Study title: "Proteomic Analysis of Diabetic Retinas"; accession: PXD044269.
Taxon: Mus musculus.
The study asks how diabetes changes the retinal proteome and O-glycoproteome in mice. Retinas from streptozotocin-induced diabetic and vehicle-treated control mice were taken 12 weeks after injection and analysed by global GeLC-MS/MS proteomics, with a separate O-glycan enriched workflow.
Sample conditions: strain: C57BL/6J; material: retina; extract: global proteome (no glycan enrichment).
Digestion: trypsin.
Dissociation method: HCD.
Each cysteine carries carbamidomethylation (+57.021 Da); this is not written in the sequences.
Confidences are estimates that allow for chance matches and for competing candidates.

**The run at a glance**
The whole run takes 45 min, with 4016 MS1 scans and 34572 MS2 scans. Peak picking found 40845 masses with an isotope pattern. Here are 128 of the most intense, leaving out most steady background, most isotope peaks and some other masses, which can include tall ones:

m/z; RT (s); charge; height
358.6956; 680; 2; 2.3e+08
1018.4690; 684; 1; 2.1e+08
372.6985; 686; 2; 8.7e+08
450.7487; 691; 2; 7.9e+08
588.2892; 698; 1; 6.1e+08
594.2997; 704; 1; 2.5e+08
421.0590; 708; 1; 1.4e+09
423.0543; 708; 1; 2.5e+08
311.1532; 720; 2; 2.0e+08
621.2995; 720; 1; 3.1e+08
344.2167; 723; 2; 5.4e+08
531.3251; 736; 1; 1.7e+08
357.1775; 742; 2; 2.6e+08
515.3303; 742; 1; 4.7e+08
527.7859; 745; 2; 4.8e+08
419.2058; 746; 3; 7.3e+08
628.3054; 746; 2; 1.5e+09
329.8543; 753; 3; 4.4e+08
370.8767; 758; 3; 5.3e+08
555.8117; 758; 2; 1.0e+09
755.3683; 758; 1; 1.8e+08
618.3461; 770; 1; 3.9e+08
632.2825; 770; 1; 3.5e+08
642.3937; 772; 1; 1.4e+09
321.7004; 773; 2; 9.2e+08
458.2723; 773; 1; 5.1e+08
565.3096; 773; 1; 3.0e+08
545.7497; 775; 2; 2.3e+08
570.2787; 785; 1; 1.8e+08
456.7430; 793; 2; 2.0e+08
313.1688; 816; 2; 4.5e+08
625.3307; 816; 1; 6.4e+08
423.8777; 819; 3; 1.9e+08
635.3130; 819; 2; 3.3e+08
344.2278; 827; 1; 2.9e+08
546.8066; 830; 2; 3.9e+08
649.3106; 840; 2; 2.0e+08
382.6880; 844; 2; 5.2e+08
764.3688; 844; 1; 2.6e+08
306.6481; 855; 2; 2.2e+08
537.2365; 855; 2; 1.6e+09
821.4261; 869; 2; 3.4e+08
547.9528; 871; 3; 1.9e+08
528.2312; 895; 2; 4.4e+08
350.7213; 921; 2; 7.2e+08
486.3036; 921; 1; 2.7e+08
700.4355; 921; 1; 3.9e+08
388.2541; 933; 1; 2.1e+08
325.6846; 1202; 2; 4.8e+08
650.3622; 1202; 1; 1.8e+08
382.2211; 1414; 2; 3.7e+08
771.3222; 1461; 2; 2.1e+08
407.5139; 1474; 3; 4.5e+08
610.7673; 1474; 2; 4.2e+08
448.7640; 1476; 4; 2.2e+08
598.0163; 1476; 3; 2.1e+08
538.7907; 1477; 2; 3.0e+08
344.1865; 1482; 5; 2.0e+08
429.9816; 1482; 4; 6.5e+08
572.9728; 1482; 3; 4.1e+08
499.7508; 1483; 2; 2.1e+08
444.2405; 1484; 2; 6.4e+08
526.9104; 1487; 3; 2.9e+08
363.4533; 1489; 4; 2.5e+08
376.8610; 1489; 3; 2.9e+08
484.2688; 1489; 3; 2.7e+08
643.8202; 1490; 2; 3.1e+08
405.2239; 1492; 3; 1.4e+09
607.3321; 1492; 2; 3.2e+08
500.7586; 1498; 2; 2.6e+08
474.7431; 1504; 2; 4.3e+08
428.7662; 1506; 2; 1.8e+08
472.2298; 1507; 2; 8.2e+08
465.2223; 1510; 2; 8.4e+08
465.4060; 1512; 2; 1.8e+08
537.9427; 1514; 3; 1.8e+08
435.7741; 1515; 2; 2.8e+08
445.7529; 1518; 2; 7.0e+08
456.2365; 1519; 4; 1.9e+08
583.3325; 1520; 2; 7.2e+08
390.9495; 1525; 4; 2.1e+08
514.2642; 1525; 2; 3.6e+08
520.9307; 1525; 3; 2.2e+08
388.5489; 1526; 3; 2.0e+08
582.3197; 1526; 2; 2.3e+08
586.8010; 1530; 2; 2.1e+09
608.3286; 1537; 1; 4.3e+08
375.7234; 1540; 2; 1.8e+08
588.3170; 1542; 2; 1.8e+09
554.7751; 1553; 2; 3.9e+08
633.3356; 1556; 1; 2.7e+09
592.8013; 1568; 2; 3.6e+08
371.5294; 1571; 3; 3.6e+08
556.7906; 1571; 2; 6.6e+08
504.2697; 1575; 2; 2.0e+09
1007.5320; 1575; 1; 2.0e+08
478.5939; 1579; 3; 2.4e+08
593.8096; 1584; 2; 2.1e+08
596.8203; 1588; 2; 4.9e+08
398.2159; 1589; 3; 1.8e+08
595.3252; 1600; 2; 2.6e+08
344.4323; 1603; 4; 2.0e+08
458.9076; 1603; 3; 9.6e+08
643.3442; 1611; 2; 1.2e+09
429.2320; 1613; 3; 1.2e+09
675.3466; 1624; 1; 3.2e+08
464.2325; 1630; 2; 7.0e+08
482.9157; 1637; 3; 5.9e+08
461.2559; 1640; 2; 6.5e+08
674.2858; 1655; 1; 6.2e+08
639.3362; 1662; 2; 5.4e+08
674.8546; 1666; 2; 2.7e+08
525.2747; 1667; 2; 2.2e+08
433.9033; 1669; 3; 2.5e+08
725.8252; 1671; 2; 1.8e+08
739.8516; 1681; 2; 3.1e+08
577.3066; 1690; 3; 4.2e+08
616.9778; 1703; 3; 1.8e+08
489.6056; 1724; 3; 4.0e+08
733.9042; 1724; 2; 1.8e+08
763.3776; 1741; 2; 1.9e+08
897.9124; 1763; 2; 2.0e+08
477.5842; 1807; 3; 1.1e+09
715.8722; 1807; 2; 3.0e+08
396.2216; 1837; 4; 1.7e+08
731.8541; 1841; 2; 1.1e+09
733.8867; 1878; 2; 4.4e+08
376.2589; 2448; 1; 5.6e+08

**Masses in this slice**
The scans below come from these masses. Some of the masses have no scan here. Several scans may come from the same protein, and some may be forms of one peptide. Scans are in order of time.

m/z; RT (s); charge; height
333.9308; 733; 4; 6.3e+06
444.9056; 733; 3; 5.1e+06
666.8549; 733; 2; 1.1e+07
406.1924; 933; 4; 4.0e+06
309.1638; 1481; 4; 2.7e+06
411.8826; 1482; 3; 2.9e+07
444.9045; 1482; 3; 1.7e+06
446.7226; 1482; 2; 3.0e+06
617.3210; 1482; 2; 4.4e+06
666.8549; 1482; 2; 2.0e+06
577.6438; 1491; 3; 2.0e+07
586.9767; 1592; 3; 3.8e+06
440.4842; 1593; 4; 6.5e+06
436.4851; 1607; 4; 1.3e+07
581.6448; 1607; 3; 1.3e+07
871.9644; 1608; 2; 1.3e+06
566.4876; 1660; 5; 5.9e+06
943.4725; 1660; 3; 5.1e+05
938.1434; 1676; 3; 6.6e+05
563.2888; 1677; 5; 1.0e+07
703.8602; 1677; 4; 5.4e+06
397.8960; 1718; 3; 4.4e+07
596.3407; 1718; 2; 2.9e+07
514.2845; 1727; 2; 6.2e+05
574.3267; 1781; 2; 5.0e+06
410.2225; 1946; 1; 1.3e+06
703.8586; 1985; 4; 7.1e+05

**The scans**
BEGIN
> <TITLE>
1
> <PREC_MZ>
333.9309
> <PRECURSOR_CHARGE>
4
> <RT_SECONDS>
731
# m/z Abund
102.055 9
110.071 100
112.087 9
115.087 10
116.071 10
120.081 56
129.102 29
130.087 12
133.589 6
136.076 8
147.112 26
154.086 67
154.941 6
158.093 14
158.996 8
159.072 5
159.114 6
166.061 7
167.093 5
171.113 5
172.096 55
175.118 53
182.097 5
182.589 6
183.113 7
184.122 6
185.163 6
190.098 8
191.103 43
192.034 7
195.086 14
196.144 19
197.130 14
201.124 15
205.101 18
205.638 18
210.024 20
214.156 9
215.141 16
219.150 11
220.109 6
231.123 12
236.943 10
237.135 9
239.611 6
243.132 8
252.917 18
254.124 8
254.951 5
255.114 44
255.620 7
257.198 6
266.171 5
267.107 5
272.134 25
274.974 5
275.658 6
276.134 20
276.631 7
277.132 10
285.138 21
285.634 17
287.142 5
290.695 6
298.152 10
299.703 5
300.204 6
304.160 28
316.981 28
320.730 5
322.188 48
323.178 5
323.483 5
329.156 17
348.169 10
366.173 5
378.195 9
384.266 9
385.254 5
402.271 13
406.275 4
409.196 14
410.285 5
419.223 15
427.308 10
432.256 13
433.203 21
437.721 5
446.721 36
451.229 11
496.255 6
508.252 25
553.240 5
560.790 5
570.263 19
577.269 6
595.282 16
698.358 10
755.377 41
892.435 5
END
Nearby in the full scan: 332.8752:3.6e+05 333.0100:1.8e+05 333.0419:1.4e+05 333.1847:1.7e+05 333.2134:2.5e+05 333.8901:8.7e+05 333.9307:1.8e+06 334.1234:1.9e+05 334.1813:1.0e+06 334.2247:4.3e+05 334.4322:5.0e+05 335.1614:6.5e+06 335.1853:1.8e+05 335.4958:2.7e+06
Rank 1: VIEVHGKHEER
Assignment confidence: 99%
What each peak is:
110.071,H immonium
175.118,y1
755.377,y6
446.721,y7(2+)
304.160,y2
433.203,y3
570.263,y4
285.634,y4(2+)
158.093,y1-NH3
298.152,y7(3+)
698.358,y5
348.169,internal EVH-H2O
112.087,R-NH3 immonium
102.055,E immonium
378.195,y6(2+)
276.631,y4-H2O(2+)
185.163,a2
496.255,y8(2+)
892.435,y7
437.721,y7-H2O(2+)
366.173,internal EVH
553.240,y4-NH3

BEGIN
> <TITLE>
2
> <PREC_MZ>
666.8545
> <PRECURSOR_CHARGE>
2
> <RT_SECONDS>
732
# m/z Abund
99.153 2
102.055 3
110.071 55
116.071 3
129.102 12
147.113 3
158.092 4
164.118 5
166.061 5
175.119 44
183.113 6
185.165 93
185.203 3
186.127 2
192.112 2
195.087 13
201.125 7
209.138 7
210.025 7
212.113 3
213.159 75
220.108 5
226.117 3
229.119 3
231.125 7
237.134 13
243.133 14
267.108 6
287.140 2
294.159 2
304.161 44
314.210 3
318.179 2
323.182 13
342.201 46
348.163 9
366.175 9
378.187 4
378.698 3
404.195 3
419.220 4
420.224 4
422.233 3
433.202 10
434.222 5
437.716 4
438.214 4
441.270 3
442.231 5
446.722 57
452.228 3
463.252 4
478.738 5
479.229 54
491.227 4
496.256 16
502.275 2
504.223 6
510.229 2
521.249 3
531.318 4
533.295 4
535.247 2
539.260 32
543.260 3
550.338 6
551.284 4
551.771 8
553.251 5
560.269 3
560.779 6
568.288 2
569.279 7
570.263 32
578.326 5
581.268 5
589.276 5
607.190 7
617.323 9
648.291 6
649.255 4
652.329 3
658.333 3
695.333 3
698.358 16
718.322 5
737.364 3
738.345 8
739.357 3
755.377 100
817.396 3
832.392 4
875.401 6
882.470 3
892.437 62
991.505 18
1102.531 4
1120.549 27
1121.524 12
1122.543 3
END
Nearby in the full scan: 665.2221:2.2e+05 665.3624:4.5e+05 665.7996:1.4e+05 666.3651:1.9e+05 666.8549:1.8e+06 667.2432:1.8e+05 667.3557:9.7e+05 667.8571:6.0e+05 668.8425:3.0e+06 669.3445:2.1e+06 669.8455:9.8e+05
Same neutral mass as scan 1, at another charge and at about the same time. The peaks in common include scan 1's y2, y3, y4, y5, y6, y7, y7(2+) and y8(2+).
Rank 1: VIEVHGKHEER
Assignment confidence: 99%
What each peak is:
755.377,y6
185.165,a2
213.159,b2
892.437,y7
446.722,y7(2+)
110.071,H immonium
342.201,b3
175.119,y1
304.161,y2
570.263,y4
1120.549,y9
991.505,y8
496.256,y8(2+)
698.358,y5
243.133,internal IE
237.134,internal VH
323.182,internal HGK
195.087,internal HG
433.202,y3
617.323,y10(2+)
348.163,internal EVH-H2O
366.175,internal EVH
551.771,y9-H2O(2+)
738.345,y6-NH3
209.138,internal VH-CO
201.125,internal EV-CO
550.338,a5
267.108,internal HE
560.779,y9(2+)
578.326,b5
158.092,y1-NH3
1102.531,y9-H2O
438.214,y7-H2O(2+) iso1
437.716,y7-H2O(2+)
229.119,internal EV
441.270,b4
102.055,E immonium
314.210,a3
737.364,y6-H2O
318.179,b6(2+)

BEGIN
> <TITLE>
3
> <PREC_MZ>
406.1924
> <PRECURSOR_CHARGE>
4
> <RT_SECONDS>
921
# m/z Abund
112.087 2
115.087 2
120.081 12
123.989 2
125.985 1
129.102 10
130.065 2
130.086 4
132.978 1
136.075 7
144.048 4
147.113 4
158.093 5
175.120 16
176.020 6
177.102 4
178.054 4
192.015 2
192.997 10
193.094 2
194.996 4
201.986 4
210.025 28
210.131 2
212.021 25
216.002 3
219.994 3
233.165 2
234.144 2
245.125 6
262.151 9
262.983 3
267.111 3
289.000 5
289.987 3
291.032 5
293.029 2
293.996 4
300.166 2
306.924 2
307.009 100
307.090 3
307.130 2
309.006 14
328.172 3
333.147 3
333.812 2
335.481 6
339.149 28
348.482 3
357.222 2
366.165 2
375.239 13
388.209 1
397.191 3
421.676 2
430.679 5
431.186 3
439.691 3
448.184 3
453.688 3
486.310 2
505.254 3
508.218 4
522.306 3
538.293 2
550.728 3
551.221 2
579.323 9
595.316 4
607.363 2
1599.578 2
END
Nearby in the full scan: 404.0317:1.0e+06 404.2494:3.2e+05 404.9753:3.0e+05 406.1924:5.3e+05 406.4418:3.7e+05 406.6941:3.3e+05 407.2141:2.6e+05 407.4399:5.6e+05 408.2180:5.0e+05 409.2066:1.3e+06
Rank 1: HEERQD(-h2o)EHGFISR
Assignment confidence: 40%
Alternatives: HEE(-h2o)RQDEHGFISR [20%]; HEERQDE(-h2o)HGFISR [20%]; something unlisted [20%]
What each peak is (first sequence):
175.120,y1
375.239,y3
120.081,F immonium
579.323,y5
262.151,y2
245.125,y2-NH3
158.093,y1-NH3
453.688,b7(2+)
550.728,b9(2+)
348.482,b8(3+)
522.306,y4
267.111,b2
112.087,R-NH3 immonium
357.222,y3-H2O

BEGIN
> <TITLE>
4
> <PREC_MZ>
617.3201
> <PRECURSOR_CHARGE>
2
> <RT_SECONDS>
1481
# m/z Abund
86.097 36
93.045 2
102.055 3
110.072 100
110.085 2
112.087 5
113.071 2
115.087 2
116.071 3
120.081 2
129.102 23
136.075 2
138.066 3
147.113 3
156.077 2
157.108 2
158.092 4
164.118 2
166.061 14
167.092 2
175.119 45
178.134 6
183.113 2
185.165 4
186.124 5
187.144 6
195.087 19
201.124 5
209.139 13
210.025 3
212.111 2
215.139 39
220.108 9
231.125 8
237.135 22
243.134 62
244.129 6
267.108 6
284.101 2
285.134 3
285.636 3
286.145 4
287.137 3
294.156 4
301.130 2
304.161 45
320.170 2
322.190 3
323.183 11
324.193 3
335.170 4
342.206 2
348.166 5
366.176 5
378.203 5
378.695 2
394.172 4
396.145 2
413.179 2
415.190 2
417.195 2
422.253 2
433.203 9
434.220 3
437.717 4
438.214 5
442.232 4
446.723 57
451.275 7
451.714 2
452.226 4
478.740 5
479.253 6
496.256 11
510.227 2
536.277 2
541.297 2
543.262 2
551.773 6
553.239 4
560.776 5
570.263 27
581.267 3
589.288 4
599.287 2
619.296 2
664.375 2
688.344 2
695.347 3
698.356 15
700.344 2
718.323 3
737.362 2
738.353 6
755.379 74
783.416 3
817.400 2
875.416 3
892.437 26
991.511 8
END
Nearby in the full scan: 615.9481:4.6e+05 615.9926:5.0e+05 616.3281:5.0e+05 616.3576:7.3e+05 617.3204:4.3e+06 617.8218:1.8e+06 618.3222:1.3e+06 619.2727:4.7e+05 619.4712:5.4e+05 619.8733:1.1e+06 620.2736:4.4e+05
Compared with scan 2, the neutral mass is about 99.07 Da lighter. The peaks in common include that scan's y4, y5, y6, y7, y7(2+), y8, y8(2+) and y9(2+). Shifted by that mass: that scan's b3 to 243.134 (b2 here), b4 to 342.206 (b3 here).
Rank 1: IEVHGKHEER
Assignment confidence: 99%
What each peak is:
110.072,H immonium
755.379,y6
243.134,b2
446.723,y7(2+)
175.119,y1
304.161,y2
215.139,a2
86.097,L/I immonium
570.263,y4
892.437,y7
237.135,internal VH
195.087,internal HG
698.356,y5
209.139,internal VH-CO
496.256,y8(2+)
323.183,internal HGK
433.203,y3
991.511,y8
267.108,internal HE
738.353,y6-NH3
551.773,y9-H2O(2+)
560.776,y9(2+)
366.176,internal EVH
438.214,y7-NH3(2+)
348.166,internal EVH-H2O
186.124,internal GK
112.087,R-NH3 immonium
158.092,y1-NH3
553.239,y4-NH3
294.156,internal VHG
452.226,internal GKHE
437.717,y7-H2O(2+)
875.416,y7-NH3
102.055,E immonium
287.137,y2-NH3
324.193,b3-H2O
167.092,internal HG-CO
342.206,b3
157.108,y1-H2O
737.362,y6-H2O
536.277,b5
664.375,b6
422.253,internal VHGK
415.190,y3-H2O

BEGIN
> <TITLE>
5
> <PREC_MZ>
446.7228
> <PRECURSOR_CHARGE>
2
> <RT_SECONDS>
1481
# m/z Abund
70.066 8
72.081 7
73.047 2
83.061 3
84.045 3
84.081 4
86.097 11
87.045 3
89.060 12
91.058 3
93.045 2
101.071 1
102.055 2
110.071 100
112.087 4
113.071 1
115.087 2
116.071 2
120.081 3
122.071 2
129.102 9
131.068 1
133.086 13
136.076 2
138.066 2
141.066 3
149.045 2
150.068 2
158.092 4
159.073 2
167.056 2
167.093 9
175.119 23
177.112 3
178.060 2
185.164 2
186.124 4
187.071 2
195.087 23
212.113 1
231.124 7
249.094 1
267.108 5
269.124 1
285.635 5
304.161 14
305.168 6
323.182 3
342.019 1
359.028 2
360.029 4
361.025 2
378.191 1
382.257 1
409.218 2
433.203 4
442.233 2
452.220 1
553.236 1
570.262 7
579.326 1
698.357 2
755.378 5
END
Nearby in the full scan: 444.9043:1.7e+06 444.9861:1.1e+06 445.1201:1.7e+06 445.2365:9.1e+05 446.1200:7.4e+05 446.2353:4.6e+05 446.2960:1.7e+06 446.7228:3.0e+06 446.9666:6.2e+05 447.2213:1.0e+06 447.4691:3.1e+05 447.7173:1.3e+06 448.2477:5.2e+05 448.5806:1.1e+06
Compared with scan 4, the neutral mass is about 341.19 Da lighter. The two peak together, so the shorter may have broken off the longer in the ion source. The peaks in common include that scan's y1, y2, y3, y4, y5 and y6. Moved by the same mass: scan 4's b5 to 195.087 (b2 here), b6 to 323.182 (b3 here).
Rank 1: HGKHEER
Assignment confidence: 99%
What each peak is:
110.071,H immonium
175.119,y1
195.087,b2
304.161,y2
167.093,a2
570.262,y4
305.168,b3-H2O
285.635,y4(2+)
755.378,y6
267.108,internal HE
433.203,y3
84.081,K-NH3 immonium
158.092,y1-NH3
186.124,internal GK
112.087,R-NH3 immonium
84.045,E-H2O immonium
323.182,b3
698.357,y5
102.055,E immonium
442.233,b4-H2O
553.236,y4-NH3
378.191,y6(2+)

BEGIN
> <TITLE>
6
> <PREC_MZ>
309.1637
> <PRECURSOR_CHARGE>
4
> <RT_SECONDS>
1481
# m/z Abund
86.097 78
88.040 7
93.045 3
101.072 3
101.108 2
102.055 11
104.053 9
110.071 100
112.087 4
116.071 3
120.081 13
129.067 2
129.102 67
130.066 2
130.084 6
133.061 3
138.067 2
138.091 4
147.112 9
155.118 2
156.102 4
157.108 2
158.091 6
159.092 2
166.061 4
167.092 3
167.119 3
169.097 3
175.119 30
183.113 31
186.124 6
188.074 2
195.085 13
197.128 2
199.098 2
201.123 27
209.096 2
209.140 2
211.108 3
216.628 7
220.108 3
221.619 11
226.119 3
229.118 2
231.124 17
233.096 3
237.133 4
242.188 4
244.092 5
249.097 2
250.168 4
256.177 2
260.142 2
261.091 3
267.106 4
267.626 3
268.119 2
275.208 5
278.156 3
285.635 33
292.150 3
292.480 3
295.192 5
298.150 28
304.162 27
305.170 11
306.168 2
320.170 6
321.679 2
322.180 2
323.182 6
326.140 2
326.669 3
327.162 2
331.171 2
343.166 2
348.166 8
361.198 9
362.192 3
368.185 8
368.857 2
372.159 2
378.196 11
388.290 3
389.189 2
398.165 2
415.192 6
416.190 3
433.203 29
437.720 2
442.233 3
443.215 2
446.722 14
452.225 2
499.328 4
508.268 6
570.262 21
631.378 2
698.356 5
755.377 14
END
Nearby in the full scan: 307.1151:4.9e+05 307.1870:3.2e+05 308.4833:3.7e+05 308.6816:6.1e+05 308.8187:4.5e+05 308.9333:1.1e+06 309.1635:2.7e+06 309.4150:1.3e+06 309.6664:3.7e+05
Same neutral mass as scan 4, at another charge and at about the same time. Shared peaks include that scan's y1, y2, y3, y4, y5, y6 and y7(2+).
Rank 1: IEVHGKHEER
Assignment confidence: 99%
What each peak is:
110.071,H immonium
86.097,L/I immonium
285.635,y4(2+)
175.119,y1
433.203,y3
298.150,y7(3+)
201.123,internal EV-CO
304.162,y2
570.262,y4
755.377,y6
446.722,y7(2+)
195.085,internal HG
102.055,E immonium
378.196,y6(2+)
186.124,internal GK
158.091,y1-NH3
415.192,y3-H2O
323.182,internal HGK
698.356,y5
112.087,R-NH3 immonium
267.106,internal HE
237.133,internal VH
167.092,internal HG-CO
211.108,internal EV-H2O
209.140,internal VH-CO
437.720,y7-H2O(2+)
157.108,y1-H2O
331.171,y8(3+)
249.097,internal HE-H2O
229.118,internal EV
101.108,K immonium
452.225,internal GKHE

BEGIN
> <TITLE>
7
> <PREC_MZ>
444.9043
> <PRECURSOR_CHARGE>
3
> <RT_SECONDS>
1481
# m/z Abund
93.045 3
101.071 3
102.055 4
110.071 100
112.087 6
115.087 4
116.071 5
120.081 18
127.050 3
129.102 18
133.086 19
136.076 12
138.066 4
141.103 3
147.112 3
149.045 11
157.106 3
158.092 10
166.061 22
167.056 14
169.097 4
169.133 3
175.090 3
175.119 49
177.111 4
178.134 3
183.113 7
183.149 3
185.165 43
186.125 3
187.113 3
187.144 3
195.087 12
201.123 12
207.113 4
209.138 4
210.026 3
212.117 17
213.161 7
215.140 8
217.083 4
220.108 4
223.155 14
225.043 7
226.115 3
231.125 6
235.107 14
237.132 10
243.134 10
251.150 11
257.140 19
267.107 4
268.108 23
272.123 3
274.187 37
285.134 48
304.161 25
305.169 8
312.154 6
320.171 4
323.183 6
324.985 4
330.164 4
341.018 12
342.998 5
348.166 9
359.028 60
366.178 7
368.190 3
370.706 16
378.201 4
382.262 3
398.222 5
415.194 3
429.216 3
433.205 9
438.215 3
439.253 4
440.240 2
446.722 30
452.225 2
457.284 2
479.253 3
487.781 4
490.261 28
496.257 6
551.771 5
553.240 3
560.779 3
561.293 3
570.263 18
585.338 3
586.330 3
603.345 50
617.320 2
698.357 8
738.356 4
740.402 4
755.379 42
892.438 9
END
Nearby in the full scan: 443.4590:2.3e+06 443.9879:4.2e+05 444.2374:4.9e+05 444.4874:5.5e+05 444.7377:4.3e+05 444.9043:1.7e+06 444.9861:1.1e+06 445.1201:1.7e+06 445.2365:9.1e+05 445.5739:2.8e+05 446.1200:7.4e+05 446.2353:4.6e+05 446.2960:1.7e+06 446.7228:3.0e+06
The same neutral mass as scan 2, at another charge, but 12 min later. Recurring here: scan 2's y4, y5, y6, y7, y7(2+), y8(2+), y9(2+) and y10(2+).
Rank 1: VIEVHGKHEER
Assignment confidence: 99%
What each peak is:
110.071,H immonium
175.119,y1
185.165,a2
755.379,y6
446.722,y7(2+)
304.161,y2
570.263,y4
158.092,y1-NH3
348.166,internal EVH-H2O
433.205,y3
892.438,y7
698.357,y5
366.178,internal EVH
213.161,b2
112.087,R-NH3 immonium
323.183,internal HGK
496.257,y8(2+)
551.771,y9-H2O(2+)
738.356,y6-NH3
102.055,E immonium
415.194,y3-H2O
553.240,y4-NH3
560.779,y9(2+)
157.106,y1-H2O
452.225,internal GKHE
617.320,y10(2+)

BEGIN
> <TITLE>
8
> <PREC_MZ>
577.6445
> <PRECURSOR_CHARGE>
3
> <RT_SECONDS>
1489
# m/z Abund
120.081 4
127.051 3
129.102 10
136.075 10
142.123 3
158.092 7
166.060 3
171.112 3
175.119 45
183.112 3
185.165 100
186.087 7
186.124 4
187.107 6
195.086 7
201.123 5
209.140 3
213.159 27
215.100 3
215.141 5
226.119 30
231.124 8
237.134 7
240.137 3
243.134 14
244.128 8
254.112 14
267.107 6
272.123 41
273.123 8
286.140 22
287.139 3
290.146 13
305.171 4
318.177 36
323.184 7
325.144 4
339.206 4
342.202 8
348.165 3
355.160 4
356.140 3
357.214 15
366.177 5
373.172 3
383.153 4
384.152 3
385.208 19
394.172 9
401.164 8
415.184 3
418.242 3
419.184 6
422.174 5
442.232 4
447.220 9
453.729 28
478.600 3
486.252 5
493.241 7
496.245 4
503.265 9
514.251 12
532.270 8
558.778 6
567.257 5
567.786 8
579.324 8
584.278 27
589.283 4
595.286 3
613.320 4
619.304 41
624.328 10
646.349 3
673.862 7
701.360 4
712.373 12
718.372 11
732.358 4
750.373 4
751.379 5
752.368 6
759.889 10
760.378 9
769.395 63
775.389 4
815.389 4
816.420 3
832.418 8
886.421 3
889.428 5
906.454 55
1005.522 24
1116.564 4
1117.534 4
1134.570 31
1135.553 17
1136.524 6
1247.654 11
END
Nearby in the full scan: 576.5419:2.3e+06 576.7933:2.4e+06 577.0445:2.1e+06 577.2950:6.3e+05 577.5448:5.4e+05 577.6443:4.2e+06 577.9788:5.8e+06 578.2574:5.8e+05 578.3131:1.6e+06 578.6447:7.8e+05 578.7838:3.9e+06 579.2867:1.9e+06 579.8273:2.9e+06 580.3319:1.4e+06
Relative to scan 2, the neutral mass is about 398.22 Da heavier. The peaks in common include scan 2's b2 and y1. Shifted by that mass, divided by the ion's charge: that scan's y9(2+) to 759.889 (y13(2+) here).
Rank 1: VLGDVIEVHGKHEE(me)R
Assignment confidence: 80%
Alternatives: VLGDVIEVHGKHE(me)ER [5%]
What each peak is (first sequence):
185.165,a2
769.395,y6
906.454,y7
175.119,y1
272.123,internal GDV
318.177,y2
1134.570,y9
453.729,y7(2+)
213.159,b2
584.278,y4
1005.522,y8
286.140,internal LGD
385.208,b4
357.214,a4
243.134,internal IE
712.373,y5
1247.654,y10
624.328,y10(2+)
759.889,y13(2+)
503.265,y8(2+)
447.220,y3
342.202,internal VIE
567.786,y9(2+)
237.134,internal VH
195.086,internal HG
673.862,y11(2+)
323.184,internal HGK
158.092,y1-NH3
752.368,y6-NH3
267.107,internal HE
558.778,y9-H2O(2+)
215.141,internal IE-CO
751.379,y6-H2O
889.428,y7-NH3
366.177,internal EVH
567.257,y4-NH3
186.124,internal GK
1117.534,y9-NH3
1116.564,y9-H2O
171.112,internal LG
209.140,internal VH-CO
348.165,internal EVH-H2O

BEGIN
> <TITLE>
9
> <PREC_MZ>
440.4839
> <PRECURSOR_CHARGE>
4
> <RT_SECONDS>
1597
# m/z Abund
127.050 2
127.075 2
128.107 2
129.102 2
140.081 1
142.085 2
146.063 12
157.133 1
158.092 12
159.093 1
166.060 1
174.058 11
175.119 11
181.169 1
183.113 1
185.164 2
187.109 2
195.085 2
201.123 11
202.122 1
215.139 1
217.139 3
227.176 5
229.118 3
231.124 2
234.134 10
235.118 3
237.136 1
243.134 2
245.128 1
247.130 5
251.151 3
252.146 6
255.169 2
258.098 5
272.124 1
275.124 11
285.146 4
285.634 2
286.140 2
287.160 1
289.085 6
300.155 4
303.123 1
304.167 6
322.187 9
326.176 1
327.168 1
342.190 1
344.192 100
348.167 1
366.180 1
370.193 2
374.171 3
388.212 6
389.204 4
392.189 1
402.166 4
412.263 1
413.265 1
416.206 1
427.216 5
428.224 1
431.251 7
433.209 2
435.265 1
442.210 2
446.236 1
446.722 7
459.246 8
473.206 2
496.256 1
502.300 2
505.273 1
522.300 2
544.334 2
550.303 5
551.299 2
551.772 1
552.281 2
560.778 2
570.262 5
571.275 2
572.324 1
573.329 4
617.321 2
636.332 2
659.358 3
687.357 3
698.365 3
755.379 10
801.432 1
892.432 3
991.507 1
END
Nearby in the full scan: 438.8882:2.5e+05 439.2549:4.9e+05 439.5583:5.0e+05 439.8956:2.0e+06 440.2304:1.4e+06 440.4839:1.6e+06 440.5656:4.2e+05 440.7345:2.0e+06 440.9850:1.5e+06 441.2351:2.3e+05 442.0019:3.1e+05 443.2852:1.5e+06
Relative to scan 1, the neutral mass is about 426.21 Da heavier. Shared peaks include scan 1's y3, y4, y4(2+), y5, y6, y7, y7(2+) and y8(2+).
Rank 1: (ac)-VLGDVIEVHGKHEER
Assignment confidence: 90%
What each peak is:
158.092,y1-NH3
175.119,y1
755.379,y6
446.722,y7(2+)
227.176,a2
427.216,b4
570.262,y4
892.432,y7
698.365,y5
142.085,b1
617.321,y10(2+)
433.209,y3
285.634,y4(2+)
560.778,y9(2+)
255.169,b2
551.772,y9-H2O(2+)
496.256,y8(2+)
159.093,y1-NH3 iso1
991.507,y8

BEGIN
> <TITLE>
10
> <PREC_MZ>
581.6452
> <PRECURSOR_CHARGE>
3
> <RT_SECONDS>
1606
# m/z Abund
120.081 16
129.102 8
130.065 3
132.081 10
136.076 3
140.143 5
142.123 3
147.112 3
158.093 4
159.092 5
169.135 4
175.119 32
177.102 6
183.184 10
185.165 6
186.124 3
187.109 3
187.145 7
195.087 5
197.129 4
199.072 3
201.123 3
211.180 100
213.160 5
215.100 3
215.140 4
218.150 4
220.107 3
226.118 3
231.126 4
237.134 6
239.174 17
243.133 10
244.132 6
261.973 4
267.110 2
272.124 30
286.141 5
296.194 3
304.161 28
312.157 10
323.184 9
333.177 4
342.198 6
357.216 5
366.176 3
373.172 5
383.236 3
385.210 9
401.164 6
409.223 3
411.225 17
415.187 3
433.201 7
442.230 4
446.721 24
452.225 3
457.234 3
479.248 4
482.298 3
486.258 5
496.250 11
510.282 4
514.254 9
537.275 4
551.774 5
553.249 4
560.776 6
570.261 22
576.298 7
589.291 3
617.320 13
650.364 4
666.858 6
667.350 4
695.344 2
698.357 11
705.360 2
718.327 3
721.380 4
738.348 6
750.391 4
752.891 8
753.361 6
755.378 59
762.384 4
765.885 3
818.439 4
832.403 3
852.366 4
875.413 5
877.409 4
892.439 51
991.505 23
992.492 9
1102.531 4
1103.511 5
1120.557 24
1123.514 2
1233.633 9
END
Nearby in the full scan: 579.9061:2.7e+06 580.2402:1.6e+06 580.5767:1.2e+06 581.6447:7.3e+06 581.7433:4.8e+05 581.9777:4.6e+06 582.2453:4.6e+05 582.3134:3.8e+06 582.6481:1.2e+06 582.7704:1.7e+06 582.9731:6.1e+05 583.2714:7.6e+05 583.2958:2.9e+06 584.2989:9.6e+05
Compared with scan 9, the neutral mass is about 15.99 Da lighter. Shared peaks include that scan's y5, y6, y7, y7(2+), y8, y8(2+), y9(2+) and y10(2+). Shifted by that mass: that scan's b2 to 239.174, b4 to 411.225.
Rank 1: (+26)-VLGDVIEVHGKHEER
Assignment confidence: 85%
Alternatives: something unlisted [15%]
What each peak is:
211.180,a2
755.378,y6
892.439,y7
175.119,y1
272.124,internal GDV
304.161,y2
1120.557,y9
446.721,y7(2+)
991.505,y8
570.261,y4
411.225,b4
239.174,b2
617.320,y10(2+)
496.250,y8(2+)
698.357,y5
243.133,internal IE
385.210,internal LGDV
323.184,internal HGK
1233.633,y10
433.201,y3
237.134,internal VH
185.165,internal VI-CO
666.858,y11(2+)
738.348,y6-NH3
560.776,y9(2+)
213.160,internal VI
195.087,internal HG
286.141,internal LGD
1103.511,y9-NH3
875.413,y7-NH3
551.774,y9-H2O(2+)
215.140,internal IE-CO
158.093,y1-NH3
1102.531,y9-H2O
415.187,y3-H2O
296.194,b3
366.176,internal EVH
452.225,internal GKHE
186.124,internal GK
267.110,internal HE

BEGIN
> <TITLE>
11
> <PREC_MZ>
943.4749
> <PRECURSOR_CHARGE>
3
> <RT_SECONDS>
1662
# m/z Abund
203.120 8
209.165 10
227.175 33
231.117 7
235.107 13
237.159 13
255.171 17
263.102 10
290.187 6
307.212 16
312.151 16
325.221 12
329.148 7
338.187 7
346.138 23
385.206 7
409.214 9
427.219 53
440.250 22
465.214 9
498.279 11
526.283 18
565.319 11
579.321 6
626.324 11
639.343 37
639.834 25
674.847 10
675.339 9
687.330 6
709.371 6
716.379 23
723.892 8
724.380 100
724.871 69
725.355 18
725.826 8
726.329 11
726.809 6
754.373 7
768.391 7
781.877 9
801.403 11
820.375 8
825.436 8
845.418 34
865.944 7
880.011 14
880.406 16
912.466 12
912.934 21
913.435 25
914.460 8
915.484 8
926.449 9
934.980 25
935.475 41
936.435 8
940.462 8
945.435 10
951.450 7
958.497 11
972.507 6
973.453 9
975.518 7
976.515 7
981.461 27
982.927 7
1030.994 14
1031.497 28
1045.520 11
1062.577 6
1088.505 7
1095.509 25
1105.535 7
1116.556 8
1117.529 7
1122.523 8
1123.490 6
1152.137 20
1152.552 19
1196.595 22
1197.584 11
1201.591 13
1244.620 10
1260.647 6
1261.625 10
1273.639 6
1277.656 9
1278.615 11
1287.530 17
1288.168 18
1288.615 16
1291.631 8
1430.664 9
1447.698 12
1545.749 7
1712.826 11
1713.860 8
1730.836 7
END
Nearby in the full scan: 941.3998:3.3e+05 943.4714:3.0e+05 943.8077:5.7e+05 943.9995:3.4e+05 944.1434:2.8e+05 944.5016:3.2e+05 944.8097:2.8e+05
Relative to scan 9, this peptide measures about 1069.50 Da heavier. The peaks in common include that scan's b2 and b4. Shifted by that mass, divided by the ion's charge: scan 9's y1 to 1244.620 (y10 here), y4(2+) to 820.375 (y13(2+) here), y7(2+) to 981.461 (y16(2+) here), y8(2+) to 1030.994 (y17(2+) here), y9(2+) to 1095.509 (y18(2+) here).
Rank 1: (ac)-VLGDVIEVHGKHEERQDEHGFISR
Assignment confidence: 85%
Alternatives: something unlisted [15%]
What each peak is:
427.219,b4
935.475,b16(2+) iso1
845.418,y7
227.175,a2
1031.497,y17(2+) iso1
981.461,y16(2+)
913.435,y15(2+) iso1
934.980,b16(2+)
1095.509,y18(2+)
716.379,y6
912.934,y15(2+)
526.283,b5
255.171,b2
1030.994,y17(2+)
1201.591,y20(2+)
237.159,b2-H2O
1278.615,y22-H2O(2+)
1244.620,y10
820.375,y13(2+)
385.206,internal LGDV
1088.505,y9
687.330,y11(2+)
579.321,y5

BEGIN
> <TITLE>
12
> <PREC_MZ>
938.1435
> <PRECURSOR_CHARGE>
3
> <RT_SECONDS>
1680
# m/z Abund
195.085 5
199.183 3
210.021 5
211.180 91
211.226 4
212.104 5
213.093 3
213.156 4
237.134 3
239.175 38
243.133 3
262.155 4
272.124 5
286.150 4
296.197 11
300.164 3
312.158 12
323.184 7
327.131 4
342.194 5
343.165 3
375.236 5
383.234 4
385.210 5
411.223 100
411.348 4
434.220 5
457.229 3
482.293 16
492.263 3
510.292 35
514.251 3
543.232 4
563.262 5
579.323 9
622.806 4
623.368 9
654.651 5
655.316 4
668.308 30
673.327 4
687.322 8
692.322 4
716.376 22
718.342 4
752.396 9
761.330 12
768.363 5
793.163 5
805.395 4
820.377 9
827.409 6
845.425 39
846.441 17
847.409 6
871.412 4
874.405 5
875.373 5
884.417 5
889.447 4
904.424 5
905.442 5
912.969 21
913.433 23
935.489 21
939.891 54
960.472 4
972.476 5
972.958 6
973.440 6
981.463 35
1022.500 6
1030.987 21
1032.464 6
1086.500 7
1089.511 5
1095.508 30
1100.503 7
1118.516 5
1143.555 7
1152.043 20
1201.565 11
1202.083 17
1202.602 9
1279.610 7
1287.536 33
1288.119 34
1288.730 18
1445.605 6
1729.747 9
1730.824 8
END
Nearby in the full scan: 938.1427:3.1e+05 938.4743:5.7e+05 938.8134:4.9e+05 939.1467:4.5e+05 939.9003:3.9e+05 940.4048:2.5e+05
Against scan 10, the neutral mass is about 1069.49 Da heavier. Shared peaks include scan 10's b2, b3 and b4. Shifted by that mass, divided by the ion's charge: that scan's y7(2+) to 981.463 (y16(2+) here), y8(2+) to 1030.987 (y17(2+) here), y9(2+) to 1095.508 (y18(2+) here).
Rank 1: (+26)-VLGDVIEVHGKHEERQDEHGFISR
Assignment confidence: 85%
Alternatives: something unlisted [15%]
What each peak is:
411.223,b4
211.180,a2
845.425,y7
239.175,b2
981.463,y16(2+)
510.292,b5
1095.508,y18(2+)
716.376,y6
1030.987,y17(2+)
482.293,a5
296.197,b3
579.323,y5
820.377,y13(2+)
623.368,b6
687.322,y11(2+)
1086.500,y18-H2O(2+)
1143.555,y19-NH3(2+)
1022.500,y17-NH3(2+)
827.409,y7-H2O
972.958,y16-NH3(2+)
904.424,y15-NH3(2+)
195.085,internal HG
884.417,y14(2+)
375.236,y3
972.476,y16-H2O(2+)
272.124,internal GDV
960.472,y8
622.806,y10(2+)
286.150,internal ER
262.155,y2
457.229,internal DVIE
237.134,internal VH
243.133,internal IE

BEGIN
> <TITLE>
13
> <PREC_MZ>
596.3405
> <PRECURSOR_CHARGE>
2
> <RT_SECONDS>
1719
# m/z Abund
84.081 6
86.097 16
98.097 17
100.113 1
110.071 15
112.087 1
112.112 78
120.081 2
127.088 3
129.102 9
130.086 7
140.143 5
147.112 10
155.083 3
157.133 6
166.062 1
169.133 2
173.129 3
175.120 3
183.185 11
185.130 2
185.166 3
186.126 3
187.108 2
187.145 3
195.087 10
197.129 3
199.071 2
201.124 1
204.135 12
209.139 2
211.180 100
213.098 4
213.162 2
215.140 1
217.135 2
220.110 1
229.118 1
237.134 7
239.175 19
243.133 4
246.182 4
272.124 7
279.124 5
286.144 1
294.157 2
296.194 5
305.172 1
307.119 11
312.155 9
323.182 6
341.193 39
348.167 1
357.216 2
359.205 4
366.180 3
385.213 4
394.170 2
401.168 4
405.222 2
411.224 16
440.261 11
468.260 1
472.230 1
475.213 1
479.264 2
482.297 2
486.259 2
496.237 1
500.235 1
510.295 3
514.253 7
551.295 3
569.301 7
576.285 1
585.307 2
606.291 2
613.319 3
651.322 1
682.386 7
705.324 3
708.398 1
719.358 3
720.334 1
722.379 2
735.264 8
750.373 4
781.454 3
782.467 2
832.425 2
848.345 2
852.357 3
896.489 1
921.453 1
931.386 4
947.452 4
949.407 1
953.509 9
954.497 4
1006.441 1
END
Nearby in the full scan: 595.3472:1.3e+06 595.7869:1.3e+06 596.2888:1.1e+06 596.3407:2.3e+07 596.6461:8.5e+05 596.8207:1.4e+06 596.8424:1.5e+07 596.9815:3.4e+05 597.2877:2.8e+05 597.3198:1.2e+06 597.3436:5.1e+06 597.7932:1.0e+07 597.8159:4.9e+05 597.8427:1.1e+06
Relative to scan 10, this peptide measures about 551.25 Da lighter. The peaks in common include that scan's b2, b3 and b4. Shifted by that mass: that scan's y5 to 147.112 (y1 here), y6 to 204.135 (y2 here), y7 to 341.193 (y3 here), y8 to 440.261 (y4 here), y9 to 569.301 (y5 here).
Rank 1: (+26)-VLGDVIEVHGK
Assignment confidence: 90%
What each peak is:
211.180,a2
341.193,y3
239.175,b2
98.097,a1
86.097,L/I immonium
411.224,b4
110.071,H immonium
204.135,y2
440.261,y4
147.112,y1
195.087,internal HG
953.509,y9
129.102,y1-H2O
272.124,internal GDV
237.134,internal VH
682.386,y6
569.301,y5
130.086,y1-NH3
323.182,y3-H2O
84.081,K-NH3 immonium
296.194,b3
243.133,internal IE
781.454,y7
510.295,b5
185.166,internal VI-CO
551.295,y5-H2O
213.162,internal VI
209.139,internal VH-CO
482.297,a5
187.108,y2-NH3
294.157,internal VHG
479.264,internal IEVH
229.118,internal EV
215.140,internal IE-CO
896.489,y8
201.124,internal EV-CO

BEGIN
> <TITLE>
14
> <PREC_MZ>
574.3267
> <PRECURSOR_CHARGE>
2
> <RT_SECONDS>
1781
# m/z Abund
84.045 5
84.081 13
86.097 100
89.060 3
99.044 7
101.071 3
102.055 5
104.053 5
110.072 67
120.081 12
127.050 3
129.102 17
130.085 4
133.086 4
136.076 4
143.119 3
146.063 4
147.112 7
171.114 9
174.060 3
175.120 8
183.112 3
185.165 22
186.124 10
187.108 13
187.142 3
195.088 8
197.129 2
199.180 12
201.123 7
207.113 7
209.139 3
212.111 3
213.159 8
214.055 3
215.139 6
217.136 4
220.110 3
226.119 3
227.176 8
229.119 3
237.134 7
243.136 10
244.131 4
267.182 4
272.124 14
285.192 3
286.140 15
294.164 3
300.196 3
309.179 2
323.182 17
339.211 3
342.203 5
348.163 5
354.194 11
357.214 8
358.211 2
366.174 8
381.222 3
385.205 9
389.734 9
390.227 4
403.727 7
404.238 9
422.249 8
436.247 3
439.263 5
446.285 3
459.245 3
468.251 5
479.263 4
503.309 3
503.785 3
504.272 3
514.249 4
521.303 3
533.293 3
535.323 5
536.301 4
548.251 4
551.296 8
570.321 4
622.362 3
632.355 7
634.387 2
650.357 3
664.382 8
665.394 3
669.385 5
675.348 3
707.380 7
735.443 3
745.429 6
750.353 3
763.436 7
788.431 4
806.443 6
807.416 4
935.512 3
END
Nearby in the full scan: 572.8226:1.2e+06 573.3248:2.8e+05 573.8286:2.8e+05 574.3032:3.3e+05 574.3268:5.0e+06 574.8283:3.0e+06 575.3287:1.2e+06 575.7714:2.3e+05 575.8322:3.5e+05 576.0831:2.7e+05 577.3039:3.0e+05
Rank 1: unassigned

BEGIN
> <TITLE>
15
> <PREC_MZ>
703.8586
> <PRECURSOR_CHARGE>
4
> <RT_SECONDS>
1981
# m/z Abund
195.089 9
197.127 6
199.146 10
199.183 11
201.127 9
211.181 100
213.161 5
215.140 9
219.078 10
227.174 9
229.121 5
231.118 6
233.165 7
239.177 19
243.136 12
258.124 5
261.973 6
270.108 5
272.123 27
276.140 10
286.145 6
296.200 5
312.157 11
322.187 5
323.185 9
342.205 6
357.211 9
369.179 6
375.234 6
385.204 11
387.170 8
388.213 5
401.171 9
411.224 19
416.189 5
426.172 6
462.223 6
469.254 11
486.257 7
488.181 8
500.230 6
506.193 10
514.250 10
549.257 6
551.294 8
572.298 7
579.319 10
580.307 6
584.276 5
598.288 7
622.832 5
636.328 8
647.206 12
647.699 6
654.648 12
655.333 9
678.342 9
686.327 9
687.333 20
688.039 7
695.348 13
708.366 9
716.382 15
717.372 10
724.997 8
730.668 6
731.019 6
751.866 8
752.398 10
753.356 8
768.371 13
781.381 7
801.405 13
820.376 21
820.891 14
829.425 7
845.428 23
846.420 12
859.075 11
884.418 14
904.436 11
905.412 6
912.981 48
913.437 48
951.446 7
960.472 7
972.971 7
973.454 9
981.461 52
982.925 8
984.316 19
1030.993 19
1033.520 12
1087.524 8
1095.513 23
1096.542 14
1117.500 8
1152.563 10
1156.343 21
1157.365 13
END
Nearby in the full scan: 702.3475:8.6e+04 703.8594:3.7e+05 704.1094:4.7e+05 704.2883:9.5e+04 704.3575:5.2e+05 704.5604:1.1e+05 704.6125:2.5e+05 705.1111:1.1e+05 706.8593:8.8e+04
The same neutral mass as scan 12, in a different charge state, but 5 min later. Shared peaks include scan 12's y7, y8, y11(2+), y13(2+), y14(2+), y16(2+), y17(2+) and y18(2+).
Rank 1: (+26)-VLGDVIEVHGKHEERQDEHGFISR
Assignment confidence: 60%
Alternatives: something unlisted [40%]
What each peak is:
211.181,a2
981.461,y16(2+)
272.123,internal GDV
1095.513,y18(2+)
845.428,y7
820.376,y13(2+)
687.333,y11(2+)
1030.993,y17(2+)
411.224,b4
239.177,b2
716.382,y6
884.418,y14(2+)
801.405,y20(3+)
768.371,y19(3+)
654.648,y16(3+)
904.436,y15-NH3(2+)
385.204,internal LGDV
579.319,y5
323.185,internal HGK
751.866,y12(2+)
960.472,y8
972.971,y16-NH3(2+)
375.234,y3
296.200,b3

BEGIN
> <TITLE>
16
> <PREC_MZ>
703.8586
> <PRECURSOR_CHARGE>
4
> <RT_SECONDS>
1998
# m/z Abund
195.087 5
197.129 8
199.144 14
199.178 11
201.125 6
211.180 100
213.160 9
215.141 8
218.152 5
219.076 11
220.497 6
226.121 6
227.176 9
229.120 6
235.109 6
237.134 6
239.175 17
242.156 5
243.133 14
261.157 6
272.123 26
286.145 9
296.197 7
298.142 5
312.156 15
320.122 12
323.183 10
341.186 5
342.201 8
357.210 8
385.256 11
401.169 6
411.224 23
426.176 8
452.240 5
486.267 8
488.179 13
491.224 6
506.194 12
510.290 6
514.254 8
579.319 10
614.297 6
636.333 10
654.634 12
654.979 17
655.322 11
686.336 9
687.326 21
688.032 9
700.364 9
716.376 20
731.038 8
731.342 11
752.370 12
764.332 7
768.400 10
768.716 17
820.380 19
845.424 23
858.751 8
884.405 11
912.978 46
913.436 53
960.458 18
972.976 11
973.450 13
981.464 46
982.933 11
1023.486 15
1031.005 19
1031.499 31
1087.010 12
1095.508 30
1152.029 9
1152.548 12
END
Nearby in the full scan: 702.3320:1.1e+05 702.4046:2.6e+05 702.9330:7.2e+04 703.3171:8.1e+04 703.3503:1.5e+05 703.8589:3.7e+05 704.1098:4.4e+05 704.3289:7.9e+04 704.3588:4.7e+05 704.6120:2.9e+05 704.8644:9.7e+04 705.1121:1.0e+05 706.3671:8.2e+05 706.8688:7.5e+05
Same neutral mass as scan 12, at another charge, but 5 min later. Recurring here: scan 12's y6, y7, y8, y11(2+), y13(2+), y16(2+), y17(2+) and y18(2+).
Rank 1: (+26)-VLGDVIEVHGKHEERQDEHGFISR
Assignment confidence: 70%
Alternatives: something unlisted [30%]
What each peak is:
211.180,a2
981.464,y16(2+)
1031.499,y17(2+) iso1
1095.508,y18(2+)
272.123,internal GDV
411.224,b4
845.424,y7
687.326,y11(2+)
716.376,y6
820.380,y13(2+)
1031.005,y17(2+)
960.458,y8
239.175,b2
1087.010,y18-NH3(2+)
323.183,internal HGK
579.319,y5
342.201,internal VIE
858.751,y22(3+)
296.197,b3
614.297,y10-NH3(2+)
510.290,b5

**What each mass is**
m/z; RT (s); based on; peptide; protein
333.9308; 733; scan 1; VIEVHGKHEER; Cryab
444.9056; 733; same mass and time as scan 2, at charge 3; VIEVHGKHEER; Cryab
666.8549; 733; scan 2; VIEVHGKHEER; Cryab
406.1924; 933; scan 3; HEERQD(-h2o)EHGFISR (site uncertain); Cryab
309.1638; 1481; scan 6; IEVHGKHEER; Cryab
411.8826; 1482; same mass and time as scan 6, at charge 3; IEVHGKHEER; Cryab
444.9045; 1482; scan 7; VIEVHGKHEER; Cryab
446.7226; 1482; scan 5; HGKHEER; Cryab
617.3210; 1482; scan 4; IEVHGKHEER; Cryab
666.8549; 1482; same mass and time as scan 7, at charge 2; VIEVHGKHEER; Cryab
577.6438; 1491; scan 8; VLGDVIEVHGKHEE(me)R (site uncertain); Cryab
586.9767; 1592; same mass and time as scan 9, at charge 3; (ac)-VLGDVIEVHGKHEER; Cryab
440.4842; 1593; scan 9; (ac)-VLGDVIEVHGKHEER; Cryab
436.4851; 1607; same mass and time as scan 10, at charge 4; (+26)-VLGDVIEVHGKHEER; Cryab
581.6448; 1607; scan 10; (+26)-VLGDVIEVHGKHEER; Cryab
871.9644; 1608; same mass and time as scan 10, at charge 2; (+26)-VLGDVIEVHGKHEER; Cryab
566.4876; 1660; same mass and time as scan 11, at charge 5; (ac)-VLGDVIEVHGKHEERQDEHGFISR; Cryab
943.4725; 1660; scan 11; (ac)-VLGDVIEVHGKHEERQDEHGFISR; Cryab
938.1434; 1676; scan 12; (+26)-VLGDVIEVHGKHEERQDEHGFISR; Cryab
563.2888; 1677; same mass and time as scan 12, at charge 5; (+26)-VLGDVIEVHGKHEERQDEHGFISR; Cryab
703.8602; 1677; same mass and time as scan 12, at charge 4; (+26)-VLGDVIEVHGKHEERQDEHGFISR; Cryab
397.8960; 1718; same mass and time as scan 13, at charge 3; (+26)-VLGDVIEVHGK; Cryab
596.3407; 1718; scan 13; (+26)-VLGDVIEVHGK; Cryab
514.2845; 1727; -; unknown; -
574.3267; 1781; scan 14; unknown; -
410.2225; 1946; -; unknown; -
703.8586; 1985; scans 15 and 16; (+26)-VLGDVIEVHGKHEERQDEHGFISR (uncertain); Cryab, if the peptide is right

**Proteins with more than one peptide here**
- Scans 1, 2, 3, 4, 5, 6, 7, 8, 9, 10, 11, 12 and 13: 7 peptides of Alpha-crystallin B chain (Cryab, P23927). These scans cover residues 93-116 of its 175 residues. Scans 15 and 16 may belong here too.